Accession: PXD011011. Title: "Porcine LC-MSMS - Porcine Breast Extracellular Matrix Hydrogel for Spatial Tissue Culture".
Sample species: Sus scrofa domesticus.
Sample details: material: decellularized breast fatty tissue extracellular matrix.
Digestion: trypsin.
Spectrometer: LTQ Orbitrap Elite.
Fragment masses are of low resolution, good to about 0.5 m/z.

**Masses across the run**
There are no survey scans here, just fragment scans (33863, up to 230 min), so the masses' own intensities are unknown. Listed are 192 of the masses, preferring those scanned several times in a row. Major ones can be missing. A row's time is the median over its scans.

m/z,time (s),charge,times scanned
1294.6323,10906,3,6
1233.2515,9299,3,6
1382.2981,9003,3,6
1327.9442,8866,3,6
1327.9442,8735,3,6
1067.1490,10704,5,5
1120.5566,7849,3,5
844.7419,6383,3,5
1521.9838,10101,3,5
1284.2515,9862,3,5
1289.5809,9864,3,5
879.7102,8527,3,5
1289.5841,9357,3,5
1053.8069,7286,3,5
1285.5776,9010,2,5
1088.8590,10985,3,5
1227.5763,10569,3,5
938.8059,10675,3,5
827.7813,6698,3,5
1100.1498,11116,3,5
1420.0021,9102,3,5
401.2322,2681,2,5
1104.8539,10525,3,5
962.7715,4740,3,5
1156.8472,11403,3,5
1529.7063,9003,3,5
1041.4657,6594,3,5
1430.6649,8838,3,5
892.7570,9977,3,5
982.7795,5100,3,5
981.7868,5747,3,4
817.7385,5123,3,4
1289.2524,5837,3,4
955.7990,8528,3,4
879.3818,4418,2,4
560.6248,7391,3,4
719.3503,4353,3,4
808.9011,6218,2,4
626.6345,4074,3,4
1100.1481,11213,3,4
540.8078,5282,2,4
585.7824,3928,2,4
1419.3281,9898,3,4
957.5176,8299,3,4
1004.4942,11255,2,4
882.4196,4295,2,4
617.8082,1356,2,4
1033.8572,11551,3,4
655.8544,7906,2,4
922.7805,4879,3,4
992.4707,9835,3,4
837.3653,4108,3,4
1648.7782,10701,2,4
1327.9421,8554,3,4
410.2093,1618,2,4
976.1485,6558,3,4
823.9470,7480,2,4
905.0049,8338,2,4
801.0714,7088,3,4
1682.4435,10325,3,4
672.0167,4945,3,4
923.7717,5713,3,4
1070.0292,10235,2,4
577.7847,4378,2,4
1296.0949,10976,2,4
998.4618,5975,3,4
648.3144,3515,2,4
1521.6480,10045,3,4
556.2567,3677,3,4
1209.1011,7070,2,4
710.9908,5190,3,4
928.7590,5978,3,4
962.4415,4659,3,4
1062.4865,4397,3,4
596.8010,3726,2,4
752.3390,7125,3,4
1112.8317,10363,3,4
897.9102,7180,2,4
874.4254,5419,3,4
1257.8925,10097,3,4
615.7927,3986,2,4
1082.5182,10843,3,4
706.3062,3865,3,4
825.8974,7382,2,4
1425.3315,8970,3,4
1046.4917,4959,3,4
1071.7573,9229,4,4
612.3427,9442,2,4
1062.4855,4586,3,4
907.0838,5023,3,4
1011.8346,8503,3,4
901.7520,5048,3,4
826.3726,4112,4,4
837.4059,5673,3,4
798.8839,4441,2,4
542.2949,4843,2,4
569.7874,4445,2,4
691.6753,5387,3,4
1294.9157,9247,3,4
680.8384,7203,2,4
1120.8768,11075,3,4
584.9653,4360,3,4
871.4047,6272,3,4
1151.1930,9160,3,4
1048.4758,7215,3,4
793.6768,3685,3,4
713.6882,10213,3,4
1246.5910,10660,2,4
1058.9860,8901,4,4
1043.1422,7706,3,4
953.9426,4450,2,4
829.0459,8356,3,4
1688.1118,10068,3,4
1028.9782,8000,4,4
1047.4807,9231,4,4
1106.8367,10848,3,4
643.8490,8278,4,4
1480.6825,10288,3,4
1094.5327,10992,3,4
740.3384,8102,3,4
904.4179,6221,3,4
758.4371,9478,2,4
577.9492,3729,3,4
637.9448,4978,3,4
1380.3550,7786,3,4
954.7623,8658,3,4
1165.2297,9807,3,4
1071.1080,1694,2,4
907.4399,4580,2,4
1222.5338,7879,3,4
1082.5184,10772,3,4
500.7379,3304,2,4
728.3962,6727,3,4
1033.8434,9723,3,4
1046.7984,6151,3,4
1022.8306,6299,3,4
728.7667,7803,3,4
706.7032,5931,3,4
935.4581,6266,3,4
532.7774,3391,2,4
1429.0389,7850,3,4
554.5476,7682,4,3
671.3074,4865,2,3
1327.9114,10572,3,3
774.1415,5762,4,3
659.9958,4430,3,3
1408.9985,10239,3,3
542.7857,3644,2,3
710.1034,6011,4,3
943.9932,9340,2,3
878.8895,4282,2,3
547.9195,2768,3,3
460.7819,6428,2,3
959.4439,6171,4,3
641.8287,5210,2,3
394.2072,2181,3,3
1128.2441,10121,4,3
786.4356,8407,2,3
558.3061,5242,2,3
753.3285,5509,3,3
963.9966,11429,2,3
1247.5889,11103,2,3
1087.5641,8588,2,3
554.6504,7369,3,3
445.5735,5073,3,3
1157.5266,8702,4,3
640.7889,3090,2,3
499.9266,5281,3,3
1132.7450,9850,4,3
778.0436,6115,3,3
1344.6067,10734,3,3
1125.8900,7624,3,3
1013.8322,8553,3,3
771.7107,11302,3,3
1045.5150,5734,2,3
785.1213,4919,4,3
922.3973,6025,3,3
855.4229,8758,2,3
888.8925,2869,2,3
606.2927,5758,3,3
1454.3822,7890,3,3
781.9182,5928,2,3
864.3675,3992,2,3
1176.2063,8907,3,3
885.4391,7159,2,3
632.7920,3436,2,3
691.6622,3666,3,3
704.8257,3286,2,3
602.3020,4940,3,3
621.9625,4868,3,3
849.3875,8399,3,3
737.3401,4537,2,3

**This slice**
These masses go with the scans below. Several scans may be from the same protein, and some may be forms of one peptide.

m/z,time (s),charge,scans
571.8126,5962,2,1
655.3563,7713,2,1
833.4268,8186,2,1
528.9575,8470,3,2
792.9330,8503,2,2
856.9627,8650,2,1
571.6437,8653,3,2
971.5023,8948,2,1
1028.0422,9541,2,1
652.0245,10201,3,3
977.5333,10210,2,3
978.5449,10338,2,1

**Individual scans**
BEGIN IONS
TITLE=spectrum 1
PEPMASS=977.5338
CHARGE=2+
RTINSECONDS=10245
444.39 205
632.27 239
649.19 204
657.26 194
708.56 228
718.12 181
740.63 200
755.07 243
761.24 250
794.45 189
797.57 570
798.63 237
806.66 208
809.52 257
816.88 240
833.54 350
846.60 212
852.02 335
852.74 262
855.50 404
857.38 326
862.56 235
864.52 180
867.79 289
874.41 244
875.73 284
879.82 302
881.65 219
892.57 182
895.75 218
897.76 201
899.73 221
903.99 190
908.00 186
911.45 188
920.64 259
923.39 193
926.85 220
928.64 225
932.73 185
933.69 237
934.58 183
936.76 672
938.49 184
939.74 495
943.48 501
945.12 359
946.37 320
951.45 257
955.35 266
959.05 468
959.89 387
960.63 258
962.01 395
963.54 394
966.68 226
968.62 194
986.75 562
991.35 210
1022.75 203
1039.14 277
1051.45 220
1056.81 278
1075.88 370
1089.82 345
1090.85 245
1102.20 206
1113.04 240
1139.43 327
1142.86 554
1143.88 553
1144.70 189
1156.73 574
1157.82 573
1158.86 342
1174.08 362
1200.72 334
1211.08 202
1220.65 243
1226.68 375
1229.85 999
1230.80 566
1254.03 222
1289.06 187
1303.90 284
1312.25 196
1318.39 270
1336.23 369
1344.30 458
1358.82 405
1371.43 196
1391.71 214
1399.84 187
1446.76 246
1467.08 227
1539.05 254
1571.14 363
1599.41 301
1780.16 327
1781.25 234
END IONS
Possible peptides:
1. QIQELISGVEEQLAQLR (0.45)
2. none of these (0.55)
From: Keratin, type I cytoskeletal 17 (LOC100737113, A0A8D1QFZ6) (or a close relative), if the peptide is right
Fragment ions: b6-NH3 708.56; y15++ or y7 857.38; y8 986.75; y10 1142.86; b11 1226.68; y11 1229.85; y11 isotope 1230.80; b14 1539.05; b16 1780.16; b16 isotope 1781.25

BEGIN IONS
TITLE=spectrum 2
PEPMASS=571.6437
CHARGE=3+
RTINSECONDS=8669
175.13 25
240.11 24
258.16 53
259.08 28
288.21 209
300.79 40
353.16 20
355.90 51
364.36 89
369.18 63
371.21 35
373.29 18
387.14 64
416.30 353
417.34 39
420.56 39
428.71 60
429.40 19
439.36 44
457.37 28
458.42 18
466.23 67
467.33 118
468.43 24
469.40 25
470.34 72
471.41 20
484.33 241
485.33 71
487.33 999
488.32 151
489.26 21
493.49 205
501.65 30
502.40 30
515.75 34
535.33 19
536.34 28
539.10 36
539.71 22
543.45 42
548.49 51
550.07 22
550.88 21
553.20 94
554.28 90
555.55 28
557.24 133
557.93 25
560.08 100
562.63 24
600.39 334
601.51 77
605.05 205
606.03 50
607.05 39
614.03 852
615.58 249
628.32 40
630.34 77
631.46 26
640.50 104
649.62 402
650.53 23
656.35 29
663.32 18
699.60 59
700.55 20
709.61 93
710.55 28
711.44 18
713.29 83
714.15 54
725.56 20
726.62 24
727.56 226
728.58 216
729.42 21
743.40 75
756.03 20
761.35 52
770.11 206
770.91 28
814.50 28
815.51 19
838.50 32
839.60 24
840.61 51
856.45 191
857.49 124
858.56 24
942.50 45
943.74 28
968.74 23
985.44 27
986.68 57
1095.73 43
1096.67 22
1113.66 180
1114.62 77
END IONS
Possible peptides:
1. QELISGVEEQLAQLR (0.99)
From: Keratin, type I cytoskeletal 17 (LOC100737113, A0A8D1QFZ6) (or a close relative)
Fragment ions: y1 175.13; b2-H2O 240.11; b2 258.16; y2 288.21; b7++ 364.36; b3 371.21; y3 416.30; y3 isotope 417.34; b4-NH3 467.33; b4-NH3 isotope 468.43; y4-NH3 470.34; y4-NH3 isotope 471.41; b4 484.33; b4 isotope 485.33; y4 487.33; y4 isotope 488.32; b9++ 493.49; b10++ 557.24; y5 600.39; y5 isotope 601.51; b11-H2O++ 605.05; b11++ 614.03; y11++ 615.58; b6 628.32; b12-H2O++ 640.50; b12++ 649.62; b13++ 713.29; b7 727.56; b14++ 770.11; b8-H2O 838.50; b8 856.45; b9 985.44; b10 1113.66; b10 isotope 1114.62

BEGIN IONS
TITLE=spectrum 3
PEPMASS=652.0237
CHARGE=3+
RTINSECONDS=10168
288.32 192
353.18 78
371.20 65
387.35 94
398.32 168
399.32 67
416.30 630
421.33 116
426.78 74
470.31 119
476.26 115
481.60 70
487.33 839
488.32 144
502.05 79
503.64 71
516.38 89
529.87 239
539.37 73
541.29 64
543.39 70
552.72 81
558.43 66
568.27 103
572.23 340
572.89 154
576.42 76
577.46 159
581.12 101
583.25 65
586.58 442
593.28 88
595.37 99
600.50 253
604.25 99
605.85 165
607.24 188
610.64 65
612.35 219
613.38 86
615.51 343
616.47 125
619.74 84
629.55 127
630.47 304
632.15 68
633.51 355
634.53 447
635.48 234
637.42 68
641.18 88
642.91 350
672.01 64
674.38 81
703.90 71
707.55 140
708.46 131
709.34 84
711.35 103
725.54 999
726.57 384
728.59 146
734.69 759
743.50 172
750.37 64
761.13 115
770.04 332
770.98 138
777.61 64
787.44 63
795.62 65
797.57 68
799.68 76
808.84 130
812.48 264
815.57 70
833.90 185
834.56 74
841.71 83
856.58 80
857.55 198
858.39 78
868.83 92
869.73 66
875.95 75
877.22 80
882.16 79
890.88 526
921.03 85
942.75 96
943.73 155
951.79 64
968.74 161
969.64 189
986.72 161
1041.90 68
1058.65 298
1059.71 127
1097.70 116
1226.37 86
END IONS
Compared with scan 2, the neutral mass is about 241.14 Da heavier. Shared peaks include that scan's y2, y3, y4, y5 and y11++. Shifted by that mass, divided by the ion's charge: scan 2's b3 to 612.35 (b5 here), b8 to 1097.70 (b10 here), b11++ to 734.69 (b13++ here), b12++ to 770.04 (b14++ here), b13++ to 833.90 (b15++ here).
Possible peptides:
1. QIQELISGVEEQLAQLR (0.99)
From: Keratin, type I cytoskeletal 17 (LOC100737113, A0A8D1QFZ6) (or a close relative)
Fragment ions: y2 288.32; b3-NH3 353.18; y3-H2O 398.32; y3 416.30; y4-NH3 470.31; y4 487.33; y4 isotope 488.32; y9++ 543.39; y10++ 572.23; b5-NH3 595.37; y5 600.50; b5 612.35; b5 isotope 613.38; y11++ 615.51; y12++ 672.01; b6 or b13-H2O++ 725.54; y6 or y13++ 728.59; b13++ 734.69; b14-H2O++ 761.13; b14++ 770.04; b7 812.48; b15++ 833.90; y7 857.55; y7 isotope 858.39; b16++ 890.88; y8 986.72; b10 1097.70

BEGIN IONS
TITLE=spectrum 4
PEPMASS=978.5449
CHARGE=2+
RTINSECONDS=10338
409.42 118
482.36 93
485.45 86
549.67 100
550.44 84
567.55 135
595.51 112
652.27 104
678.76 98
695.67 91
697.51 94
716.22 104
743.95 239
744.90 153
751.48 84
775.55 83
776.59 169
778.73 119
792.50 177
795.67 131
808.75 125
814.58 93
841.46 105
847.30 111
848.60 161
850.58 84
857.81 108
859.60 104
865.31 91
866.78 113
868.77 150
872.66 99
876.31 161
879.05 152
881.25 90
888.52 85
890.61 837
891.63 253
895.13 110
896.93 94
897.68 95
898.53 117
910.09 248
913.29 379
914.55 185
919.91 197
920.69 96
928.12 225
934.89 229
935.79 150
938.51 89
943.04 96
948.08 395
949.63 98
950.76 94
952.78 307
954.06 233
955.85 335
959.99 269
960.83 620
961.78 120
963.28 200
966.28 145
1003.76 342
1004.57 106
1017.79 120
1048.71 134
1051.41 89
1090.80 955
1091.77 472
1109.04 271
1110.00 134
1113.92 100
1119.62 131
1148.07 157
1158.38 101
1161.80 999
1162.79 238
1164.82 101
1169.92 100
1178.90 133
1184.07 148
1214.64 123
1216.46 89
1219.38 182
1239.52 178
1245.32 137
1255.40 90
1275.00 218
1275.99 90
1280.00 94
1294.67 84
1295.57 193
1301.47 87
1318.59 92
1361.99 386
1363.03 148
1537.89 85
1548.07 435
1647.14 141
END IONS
Possible peptides:
1. LPVVWSIASLDDTSALLR (0.99)
From: Desmoglein 3 (DSG3, A0A8D1Z3H4)
Fragment ions: b4 409.42; a5 567.55; b5 595.51; y7 775.55; b7 795.67; b8 866.78; y8-H2O 872.66; y8 890.61; y8 isotope 891.63; y17-H2O++ 913.29; y9 1003.76; y9 isotope 1004.57; y10 1090.80; y10 isotope 1091.77; y11 1161.80; y11 isotope 1162.79; y12 1275.00; y12 isotope 1275.99; y13 1361.99; y13 isotope 1363.03; b15-H2O 1537.89; y14 1548.07; y15 1647.14

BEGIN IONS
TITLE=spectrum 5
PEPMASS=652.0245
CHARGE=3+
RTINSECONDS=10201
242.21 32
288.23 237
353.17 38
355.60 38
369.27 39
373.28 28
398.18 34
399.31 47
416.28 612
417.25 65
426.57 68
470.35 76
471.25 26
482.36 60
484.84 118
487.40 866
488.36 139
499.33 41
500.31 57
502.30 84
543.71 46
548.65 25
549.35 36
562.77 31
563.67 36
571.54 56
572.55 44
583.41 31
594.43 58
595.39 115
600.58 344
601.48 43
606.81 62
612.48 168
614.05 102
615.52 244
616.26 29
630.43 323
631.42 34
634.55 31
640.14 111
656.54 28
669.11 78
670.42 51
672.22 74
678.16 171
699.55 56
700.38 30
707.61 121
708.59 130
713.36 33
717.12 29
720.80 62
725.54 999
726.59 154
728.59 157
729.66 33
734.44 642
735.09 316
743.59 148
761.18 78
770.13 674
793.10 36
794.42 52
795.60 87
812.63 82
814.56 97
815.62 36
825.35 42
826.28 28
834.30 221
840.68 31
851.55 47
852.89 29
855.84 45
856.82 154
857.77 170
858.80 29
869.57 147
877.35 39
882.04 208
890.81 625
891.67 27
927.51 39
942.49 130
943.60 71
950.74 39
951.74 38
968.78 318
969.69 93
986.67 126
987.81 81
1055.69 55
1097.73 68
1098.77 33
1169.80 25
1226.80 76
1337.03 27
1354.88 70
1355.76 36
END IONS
The same precursor as scan 3. Shared peaks include scan 3's b16++, y2, y3, y4, y5, y8, y11++ and y12++.
Possible peptides:
1. QIQELISGVEEQLAQLR (0.99)
From: Keratin, type I cytoskeletal 17 (LOC100737113, A0A8D1QFZ6) (or a close relative)
Fragment ions: b2 242.21; y2 288.23; y3 416.28; y3 isotope 417.25; b4-NH3 482.36; b9++ or y8-H2O++ 484.84; y4 487.40; y4 isotope 488.36; b4 499.33; b5-H2O 594.43; b5-NH3 595.39; y5 600.58; y5 isotope 601.48; b5 612.48; b11++ 614.05; y11++ 615.52; y12++ 672.22; b12++ 678.16; b6-H2O 707.61; b6-NH3 708.59; b6 725.54; b6 isotope 726.59; y6 728.59; y6 isotope 729.66; b13++ 734.44; b14++ 770.13; y14++ 793.10; b7-NH3 795.60; b7 812.63; b15++ 834.30; b8 869.57; b16++ 890.81; b9 968.78; b9 isotope 969.69; y8 986.67; y8 isotope 987.81; b10 1097.73; b10 isotope 1098.77; b11 1226.80; b12 1354.88; b12 isotope 1355.76

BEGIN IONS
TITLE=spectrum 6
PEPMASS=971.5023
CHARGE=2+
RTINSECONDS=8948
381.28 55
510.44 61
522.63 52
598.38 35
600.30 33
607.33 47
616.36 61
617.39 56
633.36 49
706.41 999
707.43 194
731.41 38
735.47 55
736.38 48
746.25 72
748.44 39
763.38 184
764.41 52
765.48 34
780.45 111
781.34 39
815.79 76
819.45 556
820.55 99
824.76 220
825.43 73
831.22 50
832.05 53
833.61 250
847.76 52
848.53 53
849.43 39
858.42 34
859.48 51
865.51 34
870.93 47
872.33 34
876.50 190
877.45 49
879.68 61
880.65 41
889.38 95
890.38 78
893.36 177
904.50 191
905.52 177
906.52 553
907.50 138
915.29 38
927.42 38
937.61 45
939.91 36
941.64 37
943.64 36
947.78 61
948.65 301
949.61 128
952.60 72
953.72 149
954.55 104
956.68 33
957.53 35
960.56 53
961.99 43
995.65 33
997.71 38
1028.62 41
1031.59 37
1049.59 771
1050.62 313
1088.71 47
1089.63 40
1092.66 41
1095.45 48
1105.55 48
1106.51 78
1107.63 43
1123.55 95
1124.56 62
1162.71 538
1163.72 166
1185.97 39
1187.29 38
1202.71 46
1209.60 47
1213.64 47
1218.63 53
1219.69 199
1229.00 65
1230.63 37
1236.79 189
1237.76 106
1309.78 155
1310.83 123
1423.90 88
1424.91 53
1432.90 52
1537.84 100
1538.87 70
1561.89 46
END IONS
Possible peptides:
1. YLQNNFITELPVESFK (0.99)
From: Proline and arginine rich end leucine rich repeat protein (PRELP, A0A8D0N186)
Fragment ions: y3 381.28; y4 510.44; b5-NH3 616.36; b5 633.36; y6 706.41; y6 isotope 707.43; b6-NH3 763.38; b6-NH3 isotope 764.41; b6 780.45; b6 isotope 781.34; y7 819.45; y7 isotope 820.55; y14++ 833.61; a7 865.51; b7-NH3 876.50; b7-NH3 isotope 877.45; y8 948.65; y8 isotope 949.61; y9-H2O 1031.59; y9 1049.59; y9 isotope 1050.62; b9-H2O 1105.55; b9-NH3 1106.51; b9-NH3 isotope 1107.63; b9 1123.55; b9 isotope 1124.56; y10 1162.71; y10 isotope 1163.72; b10-H2O 1218.63; b10-NH3 1219.69; b10 1236.79; b10 isotope 1237.76; y11 1309.78; y11 isotope 1310.83; y12 1423.90; y12 isotope 1424.91; b12 1432.90; y13 1537.84; y13 isotope 1538.87; b13 1561.89

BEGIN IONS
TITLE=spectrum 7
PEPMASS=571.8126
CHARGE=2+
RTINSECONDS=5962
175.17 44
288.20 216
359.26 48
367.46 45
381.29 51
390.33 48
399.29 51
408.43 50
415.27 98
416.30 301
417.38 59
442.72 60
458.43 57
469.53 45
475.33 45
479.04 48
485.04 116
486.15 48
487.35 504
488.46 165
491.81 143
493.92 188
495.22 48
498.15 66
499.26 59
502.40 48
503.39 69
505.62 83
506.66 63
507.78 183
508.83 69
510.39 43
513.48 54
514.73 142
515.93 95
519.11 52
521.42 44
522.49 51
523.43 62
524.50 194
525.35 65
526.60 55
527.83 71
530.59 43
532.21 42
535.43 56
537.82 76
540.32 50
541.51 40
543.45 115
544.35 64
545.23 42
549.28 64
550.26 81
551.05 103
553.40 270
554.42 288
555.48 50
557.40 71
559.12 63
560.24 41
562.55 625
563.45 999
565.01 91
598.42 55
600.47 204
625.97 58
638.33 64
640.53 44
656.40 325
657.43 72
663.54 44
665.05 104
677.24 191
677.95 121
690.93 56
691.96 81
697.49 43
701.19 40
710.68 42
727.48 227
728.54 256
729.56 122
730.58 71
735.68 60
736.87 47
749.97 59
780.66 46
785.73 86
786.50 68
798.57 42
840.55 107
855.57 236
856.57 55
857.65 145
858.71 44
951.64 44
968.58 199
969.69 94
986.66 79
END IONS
Relative to scan 2, this peptide measures about 570.30 Da lighter. Recurring here: that scan's y1, y2, y3, y4 and y5. Moved by the same mass: that scan's b9 to 415.27 (b4 here).
Possible peptides:
1. GVEEQLAQLR (0.99)
From: Keratin, type I cytoskeletal 17 (LOC100737113, A0A8D1QFZ6) (or a close relative)
Fragment ions: y1 175.17; y2 288.20; y3-NH3 399.29; b4 415.27; y3 416.30; y3 isotope 417.38; y4 487.35; y4 isotope 488.46; y8++ 493.92; y9++ or b5 543.45; precursor-H2O++ 562.55; y5 600.47; b6-H2O 638.33; b6 656.40; b6 isotope 657.43; b7 727.48; y6 728.54; y6 isotope 729.56; y7-NH3 840.55; b8 855.57; b8 isotope 856.57; y7 857.65; y7 isotope 858.71; b9-NH3 951.64; b9 968.58; b9 isotope 969.69; y8 986.66

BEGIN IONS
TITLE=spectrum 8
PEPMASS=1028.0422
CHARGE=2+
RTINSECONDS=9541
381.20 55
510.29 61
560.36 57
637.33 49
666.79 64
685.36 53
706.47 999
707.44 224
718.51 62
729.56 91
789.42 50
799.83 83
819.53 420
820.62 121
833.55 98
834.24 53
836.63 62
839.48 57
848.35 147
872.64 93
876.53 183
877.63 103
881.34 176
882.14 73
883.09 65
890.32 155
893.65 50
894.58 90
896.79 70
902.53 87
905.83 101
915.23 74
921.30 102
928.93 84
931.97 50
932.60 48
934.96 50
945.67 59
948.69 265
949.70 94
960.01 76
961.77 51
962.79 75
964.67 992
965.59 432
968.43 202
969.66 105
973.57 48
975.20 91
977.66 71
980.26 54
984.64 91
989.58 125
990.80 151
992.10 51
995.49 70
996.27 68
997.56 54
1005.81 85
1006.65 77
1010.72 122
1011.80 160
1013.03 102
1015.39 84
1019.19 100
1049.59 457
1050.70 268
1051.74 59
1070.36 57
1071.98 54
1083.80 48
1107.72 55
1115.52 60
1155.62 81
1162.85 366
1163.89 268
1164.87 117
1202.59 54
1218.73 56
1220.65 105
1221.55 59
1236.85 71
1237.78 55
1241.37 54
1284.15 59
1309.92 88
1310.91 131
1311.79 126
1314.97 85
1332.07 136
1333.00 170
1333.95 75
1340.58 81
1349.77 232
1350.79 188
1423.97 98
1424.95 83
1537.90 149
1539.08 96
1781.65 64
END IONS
Against scan 6, the neutral mass is about 113.08 Da heavier. Shared peaks include scan 6's y7, y8, y9, y10, y11, y12, y13 and y14++. Moved by the same mass: that scan's b6 to 893.65 (b7 here), b9 to 1236.85 (b10 here), b10 to 1349.77 (b11 here).
Possible peptides:
1. LYLQNNFITELPVESFK (0.99)
From: Proline and arginine rich end leucine rich repeat protein (PRELP, A0A8D0N186)
Fragment ions: y3 381.20; y4 510.29; y6 706.47; y6 isotope 707.44; a6 718.51; b6-NH3 729.56; y7 819.53; y7 isotope 820.62; y14++ 833.55; b7-NH3 876.53; b7-NH3 isotope 877.63; y15++ 890.32; b7 893.65; y8 948.69; y8 isotope 949.70; b8-NH3 989.58; b8 1006.65; precursor-H2O++ 1019.19; y9 1049.59; y9 isotope 1050.70; b9 1107.72; y10 1162.85; y10 isotope 1163.89; b10-H2O 1218.73; b10 1236.85; b10 isotope 1237.78; y11 1309.92; b11 1349.77; b11 isotope 1350.79; y12 1423.97; y12 isotope 1424.95; y13 1537.90; y13 isotope 1539.08

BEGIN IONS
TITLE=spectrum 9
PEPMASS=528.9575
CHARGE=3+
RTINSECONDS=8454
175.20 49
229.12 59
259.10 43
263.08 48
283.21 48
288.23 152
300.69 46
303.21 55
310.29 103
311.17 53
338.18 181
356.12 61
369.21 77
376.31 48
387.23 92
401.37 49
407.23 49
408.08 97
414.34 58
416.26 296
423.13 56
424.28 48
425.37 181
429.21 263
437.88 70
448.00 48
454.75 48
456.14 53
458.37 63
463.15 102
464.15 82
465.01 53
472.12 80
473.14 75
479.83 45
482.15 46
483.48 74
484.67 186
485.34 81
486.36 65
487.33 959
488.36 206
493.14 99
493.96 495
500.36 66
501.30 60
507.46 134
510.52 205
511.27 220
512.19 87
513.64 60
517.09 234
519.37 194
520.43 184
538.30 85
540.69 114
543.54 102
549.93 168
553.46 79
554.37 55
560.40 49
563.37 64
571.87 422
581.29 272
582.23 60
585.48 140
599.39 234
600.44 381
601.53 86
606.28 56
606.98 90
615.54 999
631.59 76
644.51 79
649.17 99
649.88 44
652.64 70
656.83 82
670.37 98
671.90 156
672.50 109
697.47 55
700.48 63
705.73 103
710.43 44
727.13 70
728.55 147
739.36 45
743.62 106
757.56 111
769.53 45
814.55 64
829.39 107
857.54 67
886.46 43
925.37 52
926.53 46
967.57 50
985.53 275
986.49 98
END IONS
Compared with scan 2, this peptide measures about 128.06 Da lighter. Recurring here: that scan's y1, y2, y3, y4, y5 and y11++. Moved by the same mass, divided by the ion's charge: scan 2's b6 to 500.36 (b5 here), b7 to 599.39 (b6 here), b10 to 985.53 (b9 here), b11++ to 549.93 (b10++ here), b12++ to 585.48 (b11++ here).
Possible peptides:
1. ELISGVEEQLAQLR (0.99)
From: Keratin, type I cytoskeletal 17 (LOC100737113, A0A8D1QFZ6) (or a close relative)
Fragment ions: y1 175.20; y2 288.23; y3 416.26; b4-H2O 425.37; b8++ or y7++ 429.21; y4 487.33; y4 isotope 488.36; y8++ 493.96; b5 500.36; y9++ 543.54; b10++ 549.93; y10++ 571.87; b11++ 585.48; b6 599.39; y5 600.44; y5 isotope 601.53; y11++ 615.54; y12++ 671.90; y6 or y13++ 728.55; b9 985.53

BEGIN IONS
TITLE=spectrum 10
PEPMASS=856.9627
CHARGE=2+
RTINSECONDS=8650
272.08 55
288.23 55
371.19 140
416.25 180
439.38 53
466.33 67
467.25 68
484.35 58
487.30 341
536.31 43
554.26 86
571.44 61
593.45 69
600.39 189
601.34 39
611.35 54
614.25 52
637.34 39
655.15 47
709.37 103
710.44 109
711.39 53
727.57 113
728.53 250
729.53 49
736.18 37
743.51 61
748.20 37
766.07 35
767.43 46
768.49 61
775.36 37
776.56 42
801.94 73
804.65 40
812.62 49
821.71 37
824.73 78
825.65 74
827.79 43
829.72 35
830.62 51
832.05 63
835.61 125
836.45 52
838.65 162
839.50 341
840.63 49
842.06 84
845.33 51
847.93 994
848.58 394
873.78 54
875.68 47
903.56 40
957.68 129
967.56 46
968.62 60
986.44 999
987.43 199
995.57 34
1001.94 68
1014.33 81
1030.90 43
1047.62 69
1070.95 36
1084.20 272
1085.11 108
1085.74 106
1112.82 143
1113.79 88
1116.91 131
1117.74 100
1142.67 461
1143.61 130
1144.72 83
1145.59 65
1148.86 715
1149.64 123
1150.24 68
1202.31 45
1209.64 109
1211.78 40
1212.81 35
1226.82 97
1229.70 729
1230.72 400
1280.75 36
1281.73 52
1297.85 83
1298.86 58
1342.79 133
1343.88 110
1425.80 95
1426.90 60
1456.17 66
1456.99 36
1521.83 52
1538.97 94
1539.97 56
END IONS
The same neutral mass as scan 2, at another charge and at about the same time. The peaks in common include that scan's b3, b4, b7, y2, y3, y4 and y5.
Possible peptides:
1. QELISGVEEQLAQLR (0.99)
From: Keratin, type I cytoskeletal 17 (LOC100737113, A0A8D1QFZ6) (or a close relative)
Fragment ions: y2 288.23; b3 371.19; y3 416.25; b4-H2O 466.33; b4-NH3 467.25; b4 484.35; y4 487.30; b5-NH3 554.26; b5 571.44; y5 600.39; y5 isotope 601.34; b6-NH3 611.35; b7-H2O 709.37; b7-NH3 or y6-H2O 710.44; b7 727.57; y6 728.53; y6 isotope 729.53; b8-NH3 or y7-H2O 839.50; precursor-H2O++ 847.93; b9-H2O 967.56; y8 986.44; y8 isotope 987.43; y9 1085.74; y10 1142.67; y10 isotope 1143.61; b11-NH3 1209.64; y11 1229.70; y11 isotope 1230.72; b12-NH3 1280.75; y12 1342.79; y12 isotope 1343.88; b13 1425.80; b13 isotope 1426.90; b14-NH3 1521.83; b14 1538.97; b14 isotope 1539.97

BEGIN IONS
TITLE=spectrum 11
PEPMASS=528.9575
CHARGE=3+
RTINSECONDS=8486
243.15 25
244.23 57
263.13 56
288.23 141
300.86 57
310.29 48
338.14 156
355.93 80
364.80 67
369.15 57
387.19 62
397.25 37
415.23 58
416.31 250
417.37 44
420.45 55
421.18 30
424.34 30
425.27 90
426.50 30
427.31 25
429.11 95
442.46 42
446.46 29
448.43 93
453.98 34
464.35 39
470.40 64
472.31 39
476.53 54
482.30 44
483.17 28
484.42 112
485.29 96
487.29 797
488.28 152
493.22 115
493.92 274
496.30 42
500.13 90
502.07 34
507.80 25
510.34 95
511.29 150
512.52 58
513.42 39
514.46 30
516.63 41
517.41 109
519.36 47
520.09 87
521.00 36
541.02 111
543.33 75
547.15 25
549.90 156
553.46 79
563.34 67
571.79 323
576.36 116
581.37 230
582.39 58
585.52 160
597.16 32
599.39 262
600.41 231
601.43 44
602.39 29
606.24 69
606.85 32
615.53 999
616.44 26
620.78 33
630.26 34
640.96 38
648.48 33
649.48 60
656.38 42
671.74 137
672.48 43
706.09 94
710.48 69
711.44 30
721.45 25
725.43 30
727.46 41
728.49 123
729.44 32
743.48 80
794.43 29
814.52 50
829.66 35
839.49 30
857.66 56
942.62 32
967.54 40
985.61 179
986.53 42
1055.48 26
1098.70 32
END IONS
The same precursor as scan 9. Recurring here: scan 9's y3, y4, y5, y8++, y9++, y10++, y11++ and y12++.
Possible peptides:
1. ELISGVEEQLAQLR (0.99)
From: Keratin, type I cytoskeletal 17 (LOC100737113, A0A8D1QFZ6) (or a close relative)
Fragment ions: b2 243.15; y2 288.23; y3 416.31; y3 isotope 417.37; b4-H2O 425.27; b8++ or y7++ 429.11; b5-H2O 482.30; b9-H2O++ 484.42; y4 487.29; y4 isotope 488.28; b9++ 493.22; y8++ 493.92; b10-H2O++ 541.02; y9++ 543.33; b10++ 549.90; y10++ 571.79; b11-H2O++ 576.36; b6-H2O 581.37; b11++ 585.52; b6 599.39; y5 600.41; y5 isotope 601.43; y11++ 615.53; y12++ 671.74; b13++ 706.09; b9 985.61; b10 1098.70

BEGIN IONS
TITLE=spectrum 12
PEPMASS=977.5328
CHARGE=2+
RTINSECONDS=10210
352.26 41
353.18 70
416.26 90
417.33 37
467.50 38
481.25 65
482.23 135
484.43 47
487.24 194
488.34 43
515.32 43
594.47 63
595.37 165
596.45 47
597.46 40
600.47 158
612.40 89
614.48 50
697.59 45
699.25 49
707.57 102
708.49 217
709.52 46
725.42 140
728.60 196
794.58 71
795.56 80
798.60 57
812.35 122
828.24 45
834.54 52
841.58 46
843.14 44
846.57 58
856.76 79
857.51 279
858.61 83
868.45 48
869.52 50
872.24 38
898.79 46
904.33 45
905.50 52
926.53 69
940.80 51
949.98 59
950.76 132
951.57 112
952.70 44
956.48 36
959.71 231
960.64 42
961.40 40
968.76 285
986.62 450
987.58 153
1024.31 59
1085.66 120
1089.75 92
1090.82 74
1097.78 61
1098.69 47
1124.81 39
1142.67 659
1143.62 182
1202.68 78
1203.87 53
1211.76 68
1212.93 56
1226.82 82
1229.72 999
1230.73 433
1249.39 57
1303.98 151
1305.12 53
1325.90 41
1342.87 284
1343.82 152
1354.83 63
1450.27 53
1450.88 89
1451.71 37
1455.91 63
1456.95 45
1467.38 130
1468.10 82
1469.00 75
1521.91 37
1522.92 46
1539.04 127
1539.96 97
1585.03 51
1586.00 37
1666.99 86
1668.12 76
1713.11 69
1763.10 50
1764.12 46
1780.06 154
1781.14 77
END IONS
Same neutral mass as scan 5, at another charge and at about the same time. The peaks in common include that scan's b10, b11, b12, y3, y4, y5, y6 and y8.
Possible peptides:
1. QIQELISGVEEQLAQLR (0.99)
From: Keratin, type I cytoskeletal 17 (LOC100737113, A0A8D1QFZ6) (or a close relative)
Fragment ions: b3-H2O 352.26; b3-NH3 353.18; y3 416.26; b4-H2O 481.25; b4-NH3 482.23; y4 487.24; y4 isotope 488.34; b5-H2O 594.47; b5-NH3 595.37; b5-NH3 isotope 596.45; y5 600.47; b5 612.40; a6 697.59; b6-H2O 707.57; b6-NH3 708.49; b6-NH3 isotope 709.52; b6 725.42; y6 728.60; b7-H2O 794.58; b7-NH3 795.56; b7 812.35; a8 841.58; y7 857.51; y7 isotope 858.61; b8 869.52; b9-H2O 950.76; y8 986.62; y8 isotope 987.58; y9 1085.66; b10 1097.78; b10 isotope 1098.69; y10-H2O 1124.81; y10 1142.67; y10 isotope 1143.62; y11-H2O 1211.76; y11-H2O isotope 1212.93; b11 1226.82; y11 1229.72; y11 isotope 1230.73; y12 1342.87; y12 isotope 1343.82; b12 1354.83; b13-NH3 1450.88; b13-NH3 isotope 1451.71; y13 1455.91; y13 isotope 1456.95; b14-NH3 1521.91; b14 1539.04; b14 isotope 1539.96; y14 1585.03; y14 isotope 1586.00; b15 1666.99; b15 isotope 1668.12; y15 1713.11; b16-NH3 1763.10; b16-NH3 isotope 1764.12; b16 1780.06; b16 isotope 1781.14

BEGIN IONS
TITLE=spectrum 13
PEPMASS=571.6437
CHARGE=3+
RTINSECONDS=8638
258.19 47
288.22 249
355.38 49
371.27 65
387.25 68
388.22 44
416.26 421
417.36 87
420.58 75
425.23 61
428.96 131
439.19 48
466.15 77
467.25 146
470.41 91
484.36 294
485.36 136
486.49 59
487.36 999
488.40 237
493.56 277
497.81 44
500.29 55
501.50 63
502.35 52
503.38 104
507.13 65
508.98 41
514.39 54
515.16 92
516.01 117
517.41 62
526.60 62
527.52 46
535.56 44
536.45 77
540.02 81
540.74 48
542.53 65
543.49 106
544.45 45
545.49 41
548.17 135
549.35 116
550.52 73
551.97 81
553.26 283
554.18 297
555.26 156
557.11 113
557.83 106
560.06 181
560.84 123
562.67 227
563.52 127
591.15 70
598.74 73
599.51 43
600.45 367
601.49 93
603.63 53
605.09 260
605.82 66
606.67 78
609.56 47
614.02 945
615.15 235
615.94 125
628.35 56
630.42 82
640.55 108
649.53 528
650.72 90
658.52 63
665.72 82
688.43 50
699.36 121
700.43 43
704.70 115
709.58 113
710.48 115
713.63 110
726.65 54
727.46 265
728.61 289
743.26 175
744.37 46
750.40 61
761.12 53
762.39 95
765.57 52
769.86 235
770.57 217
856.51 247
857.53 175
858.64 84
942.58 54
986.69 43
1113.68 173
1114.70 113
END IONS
The same precursor as scan 2. Shared peaks include scan 2's b10, b11++, b12++, b13++, y2, y3, y4 and y5.
Possible peptides:
1. QELISGVEEQLAQLR (0.99)
From: Keratin, type I cytoskeletal 17 (LOC100737113, A0A8D1QFZ6) (or a close relative)
Fragment ions: b2 258.19; y2 288.22; b3 371.27; y3 416.26; y3 isotope 417.36; b8++ 428.96; b4 484.36; y4 487.36; y4 isotope 488.40; y9++ 543.49; y5 600.45; y5 isotope 601.49; b11++ 614.02; b6 628.35; b12-H2O++ 640.55; b12++ 649.53; y6-H2O or b7-NH3 710.48; b13++ 713.63; b7 727.46; y13++ or y6 728.61; b8 856.51; y8 986.69; b10 1113.68; b10 isotope 1114.70

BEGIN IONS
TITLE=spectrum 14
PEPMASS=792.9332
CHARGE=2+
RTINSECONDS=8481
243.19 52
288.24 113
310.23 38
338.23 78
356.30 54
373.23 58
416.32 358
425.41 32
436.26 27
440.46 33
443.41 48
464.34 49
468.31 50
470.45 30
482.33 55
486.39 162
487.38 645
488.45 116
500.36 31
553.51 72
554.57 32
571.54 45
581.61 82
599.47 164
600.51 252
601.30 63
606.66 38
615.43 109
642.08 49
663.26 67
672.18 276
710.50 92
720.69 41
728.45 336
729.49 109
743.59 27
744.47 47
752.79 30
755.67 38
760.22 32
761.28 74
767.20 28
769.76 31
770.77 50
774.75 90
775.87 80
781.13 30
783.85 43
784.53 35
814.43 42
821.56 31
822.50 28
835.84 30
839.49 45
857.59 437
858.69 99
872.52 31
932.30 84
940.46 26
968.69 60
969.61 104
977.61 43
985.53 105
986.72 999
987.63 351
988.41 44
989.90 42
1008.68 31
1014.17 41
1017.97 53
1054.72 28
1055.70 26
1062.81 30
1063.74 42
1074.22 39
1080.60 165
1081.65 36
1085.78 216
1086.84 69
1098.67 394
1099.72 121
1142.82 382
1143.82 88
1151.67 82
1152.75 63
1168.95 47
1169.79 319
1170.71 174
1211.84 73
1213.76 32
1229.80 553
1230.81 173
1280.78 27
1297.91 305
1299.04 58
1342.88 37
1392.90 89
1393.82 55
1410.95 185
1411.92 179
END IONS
The same neutral mass as scan 9, in a different charge state and at about the same time. Shared peaks include scan 9's b6, b9, y2, y3, y4, y5, y11++ and y12++.
Possible peptides:
1. ELISGVEEQLAQLR (0.99)
From: Keratin, type I cytoskeletal 17 (LOC100737113, A0A8D1QFZ6) (or a close relative)
Fragment ions: b2 243.19; y2 288.24; b3-H2O 338.23; b3 356.30; y3 416.32; b4-H2O 425.41; b4 443.41; y4-NH3 470.45; b5-H2O 482.33; y4 487.38; y4 isotope 488.45; b5 500.36; a6 571.54; b6-H2O 581.61; b6 599.47; y5 600.51; y11++ 615.43; y12++ 672.18; b7-H2O or y6-H2O 710.50; y6 or b7 728.45; y7 857.59; y7 isotope 858.69; y8-NH3 969.61; b9 985.53; y8 986.72; y8 isotope 987.63; b10-H2O 1080.60; y9 1085.78; y9 isotope 1086.84; b10 1098.67; b10 isotope 1099.72; y10 1142.82; y10 isotope 1143.82; b11-H2O 1151.67; b11 1169.79; b11 isotope 1170.71; y11-H2O 1211.84; y11 1229.80; y11 isotope 1230.81; b12-NH3 1280.78; b12 1297.91; b12 isotope 1299.04; y12 1342.88; b13-H2O 1392.90; b13 1410.95; b13 isotope 1411.92

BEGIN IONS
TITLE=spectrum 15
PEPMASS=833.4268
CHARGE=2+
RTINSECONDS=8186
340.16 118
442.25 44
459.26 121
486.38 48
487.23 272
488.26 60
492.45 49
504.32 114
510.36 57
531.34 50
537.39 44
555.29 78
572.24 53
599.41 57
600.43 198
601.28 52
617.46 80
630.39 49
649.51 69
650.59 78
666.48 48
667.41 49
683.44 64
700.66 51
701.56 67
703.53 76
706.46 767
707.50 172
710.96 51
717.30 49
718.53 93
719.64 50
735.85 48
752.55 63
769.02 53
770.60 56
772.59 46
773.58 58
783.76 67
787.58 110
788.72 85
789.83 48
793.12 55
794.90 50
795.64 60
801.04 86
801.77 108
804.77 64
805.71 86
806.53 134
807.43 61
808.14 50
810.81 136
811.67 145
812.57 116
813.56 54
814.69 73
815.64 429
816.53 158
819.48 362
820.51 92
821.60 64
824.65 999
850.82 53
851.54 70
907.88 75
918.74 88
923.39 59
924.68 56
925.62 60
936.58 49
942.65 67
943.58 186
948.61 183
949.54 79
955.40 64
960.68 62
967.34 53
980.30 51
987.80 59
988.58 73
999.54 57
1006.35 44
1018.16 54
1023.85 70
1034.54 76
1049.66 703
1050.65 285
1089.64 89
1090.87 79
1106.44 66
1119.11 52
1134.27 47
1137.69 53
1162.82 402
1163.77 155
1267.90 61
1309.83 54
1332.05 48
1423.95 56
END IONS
Relative to scan 6, this peptide measures about 276.15 Da lighter. The peaks in common include that scan's y4, y6, y7, y8, y9, y10 and y11. Shifted by that mass: that scan's b6 to 504.32 (b4 here), b10 to 960.68 (b8 here).
Possible peptides:
1. QNNFITELPVESFK (0.99)
From: Proline and arginine rich end leucine rich repeat protein (PRELP, A0A8D0N186)
Fragment ions: b3-NH3 340.16; b4-H2O 486.38; b4-NH3 487.23; b4-NH3 isotope 488.26; b4 504.32; y4 510.36; b5-H2O 599.41; b5-NH3 600.43; b5-NH3 isotope 601.28; b5 617.46; y6 706.46; y6 isotope 707.50; b6 718.53; b6 isotope 719.64; y7 819.48; y7 isotope 820.51; precursor-H2O++ 824.65; b8-H2O 942.65; b8-NH3 943.58; y8 948.61; y8 isotope 949.54; b8 960.68; y9 1049.66; y9 isotope 1050.65; y10 1162.82; y10 isotope 1163.77; y11 1309.83

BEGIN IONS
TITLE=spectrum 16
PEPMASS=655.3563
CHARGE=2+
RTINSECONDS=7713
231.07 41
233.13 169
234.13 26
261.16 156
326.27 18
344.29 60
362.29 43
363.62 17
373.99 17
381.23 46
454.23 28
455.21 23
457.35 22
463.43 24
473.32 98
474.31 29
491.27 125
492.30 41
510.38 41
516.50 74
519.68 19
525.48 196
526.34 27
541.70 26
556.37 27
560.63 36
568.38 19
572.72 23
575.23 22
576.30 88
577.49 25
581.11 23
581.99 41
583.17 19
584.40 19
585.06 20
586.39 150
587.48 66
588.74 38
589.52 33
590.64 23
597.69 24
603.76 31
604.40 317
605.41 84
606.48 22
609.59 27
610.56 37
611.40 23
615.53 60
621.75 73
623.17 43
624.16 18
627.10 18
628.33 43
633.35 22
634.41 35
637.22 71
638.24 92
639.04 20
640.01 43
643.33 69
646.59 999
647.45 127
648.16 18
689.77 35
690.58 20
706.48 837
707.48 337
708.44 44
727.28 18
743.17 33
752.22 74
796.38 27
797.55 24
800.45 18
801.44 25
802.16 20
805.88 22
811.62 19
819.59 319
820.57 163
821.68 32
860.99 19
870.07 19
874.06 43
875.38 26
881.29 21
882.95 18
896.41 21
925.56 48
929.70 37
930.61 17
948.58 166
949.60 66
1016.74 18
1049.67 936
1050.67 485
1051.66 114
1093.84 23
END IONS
Relative to scan 15, the neutral mass is about 356.14 Da lighter. The peaks in common include scan 15's y4, y6, y7, y8 and y9. Moved by the same mass: scan 15's b5 to 261.16 (b2 here), b6 to 362.29 (b3 here), b8 to 604.40 (b5 here).
Possible peptides:
1. FITELPVESFK (0.99)
From: Proline and arginine rich end leucine rich repeat protein (PRELP, A0A8D0N186)
Fragment ions: a2 233.13; b2 261.16; b3-H2O 344.29; b3 362.29; y3 381.23; b4-H2O 473.32; b4-H2O isotope 474.31; b4 491.27; y4 510.38; y9++ 525.48; b5-H2O 586.39; b5-H2O isotope 587.48; b5 604.40; b5 isotope 605.41; precursor-H2O++ 646.59; y6 706.48; y6 isotope 707.48; y7 819.59; y7 isotope 820.57; b8 929.70; y8 948.58; y8 isotope 949.60; y9 1049.67; y9 isotope 1050.67

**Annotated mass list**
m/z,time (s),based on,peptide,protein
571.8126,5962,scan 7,GVEEQLAQLR,"Keratin, type I cytoskeletal 17 (A0A8D1QFZ6) (or a close relative)"
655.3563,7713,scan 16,FITELPVESFK,PRELP
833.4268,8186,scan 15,QNNFITELPVESFK,PRELP
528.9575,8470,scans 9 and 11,ELISGVEEQLAQLR,"Keratin, type I cytoskeletal 17 (A0A8D1QFZ6) (or a close relative)"
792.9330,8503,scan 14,ELISGVEEQLAQLR,"Keratin, type I cytoskeletal 17 (A0A8D1QFZ6) (or a close relative)"
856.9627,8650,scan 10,QELISGVEEQLAQLR,"Keratin, type I cytoskeletal 17 (A0A8D1QFZ6) (or a close relative)"
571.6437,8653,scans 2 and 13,QELISGVEEQLAQLR,"Keratin, type I cytoskeletal 17 (A0A8D1QFZ6) (or a close relative)"
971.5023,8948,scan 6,YLQNNFITELPVESFK,PRELP
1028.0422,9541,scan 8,LYLQNNFITELPVESFK,PRELP
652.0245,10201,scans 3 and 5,QIQELISGVEEQLAQLR,"Keratin, type I cytoskeletal 17 (A0A8D1QFZ6) (or a close relative)"
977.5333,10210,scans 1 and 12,QIQELISGVEEQLAQLR,"Keratin, type I cytoskeletal 17 (A0A8D1QFZ6) (or a close relative)"
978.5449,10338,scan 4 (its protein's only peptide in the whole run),LPVVWSIASLDDTSALLR,DSG3 (rests on one peptide)

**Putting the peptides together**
- Scans 2, 3, 5, 7, 9, 10, 11, 12, 13 and 14: 4 peptides of Keratin, type I cytoskeletal 17 (LOC100737113, A0A8D1QFZ6). These scans cover residues 418-434 of its 517 residues. Scan 1 may belong here too.
- Scans 6, 8, 15 and 16: 4 peptides of Proline and arginine rich end leucine rich repeat protein (PRELP, A0A8D0N186). These scans cover residues 149-165 of its 424 residues.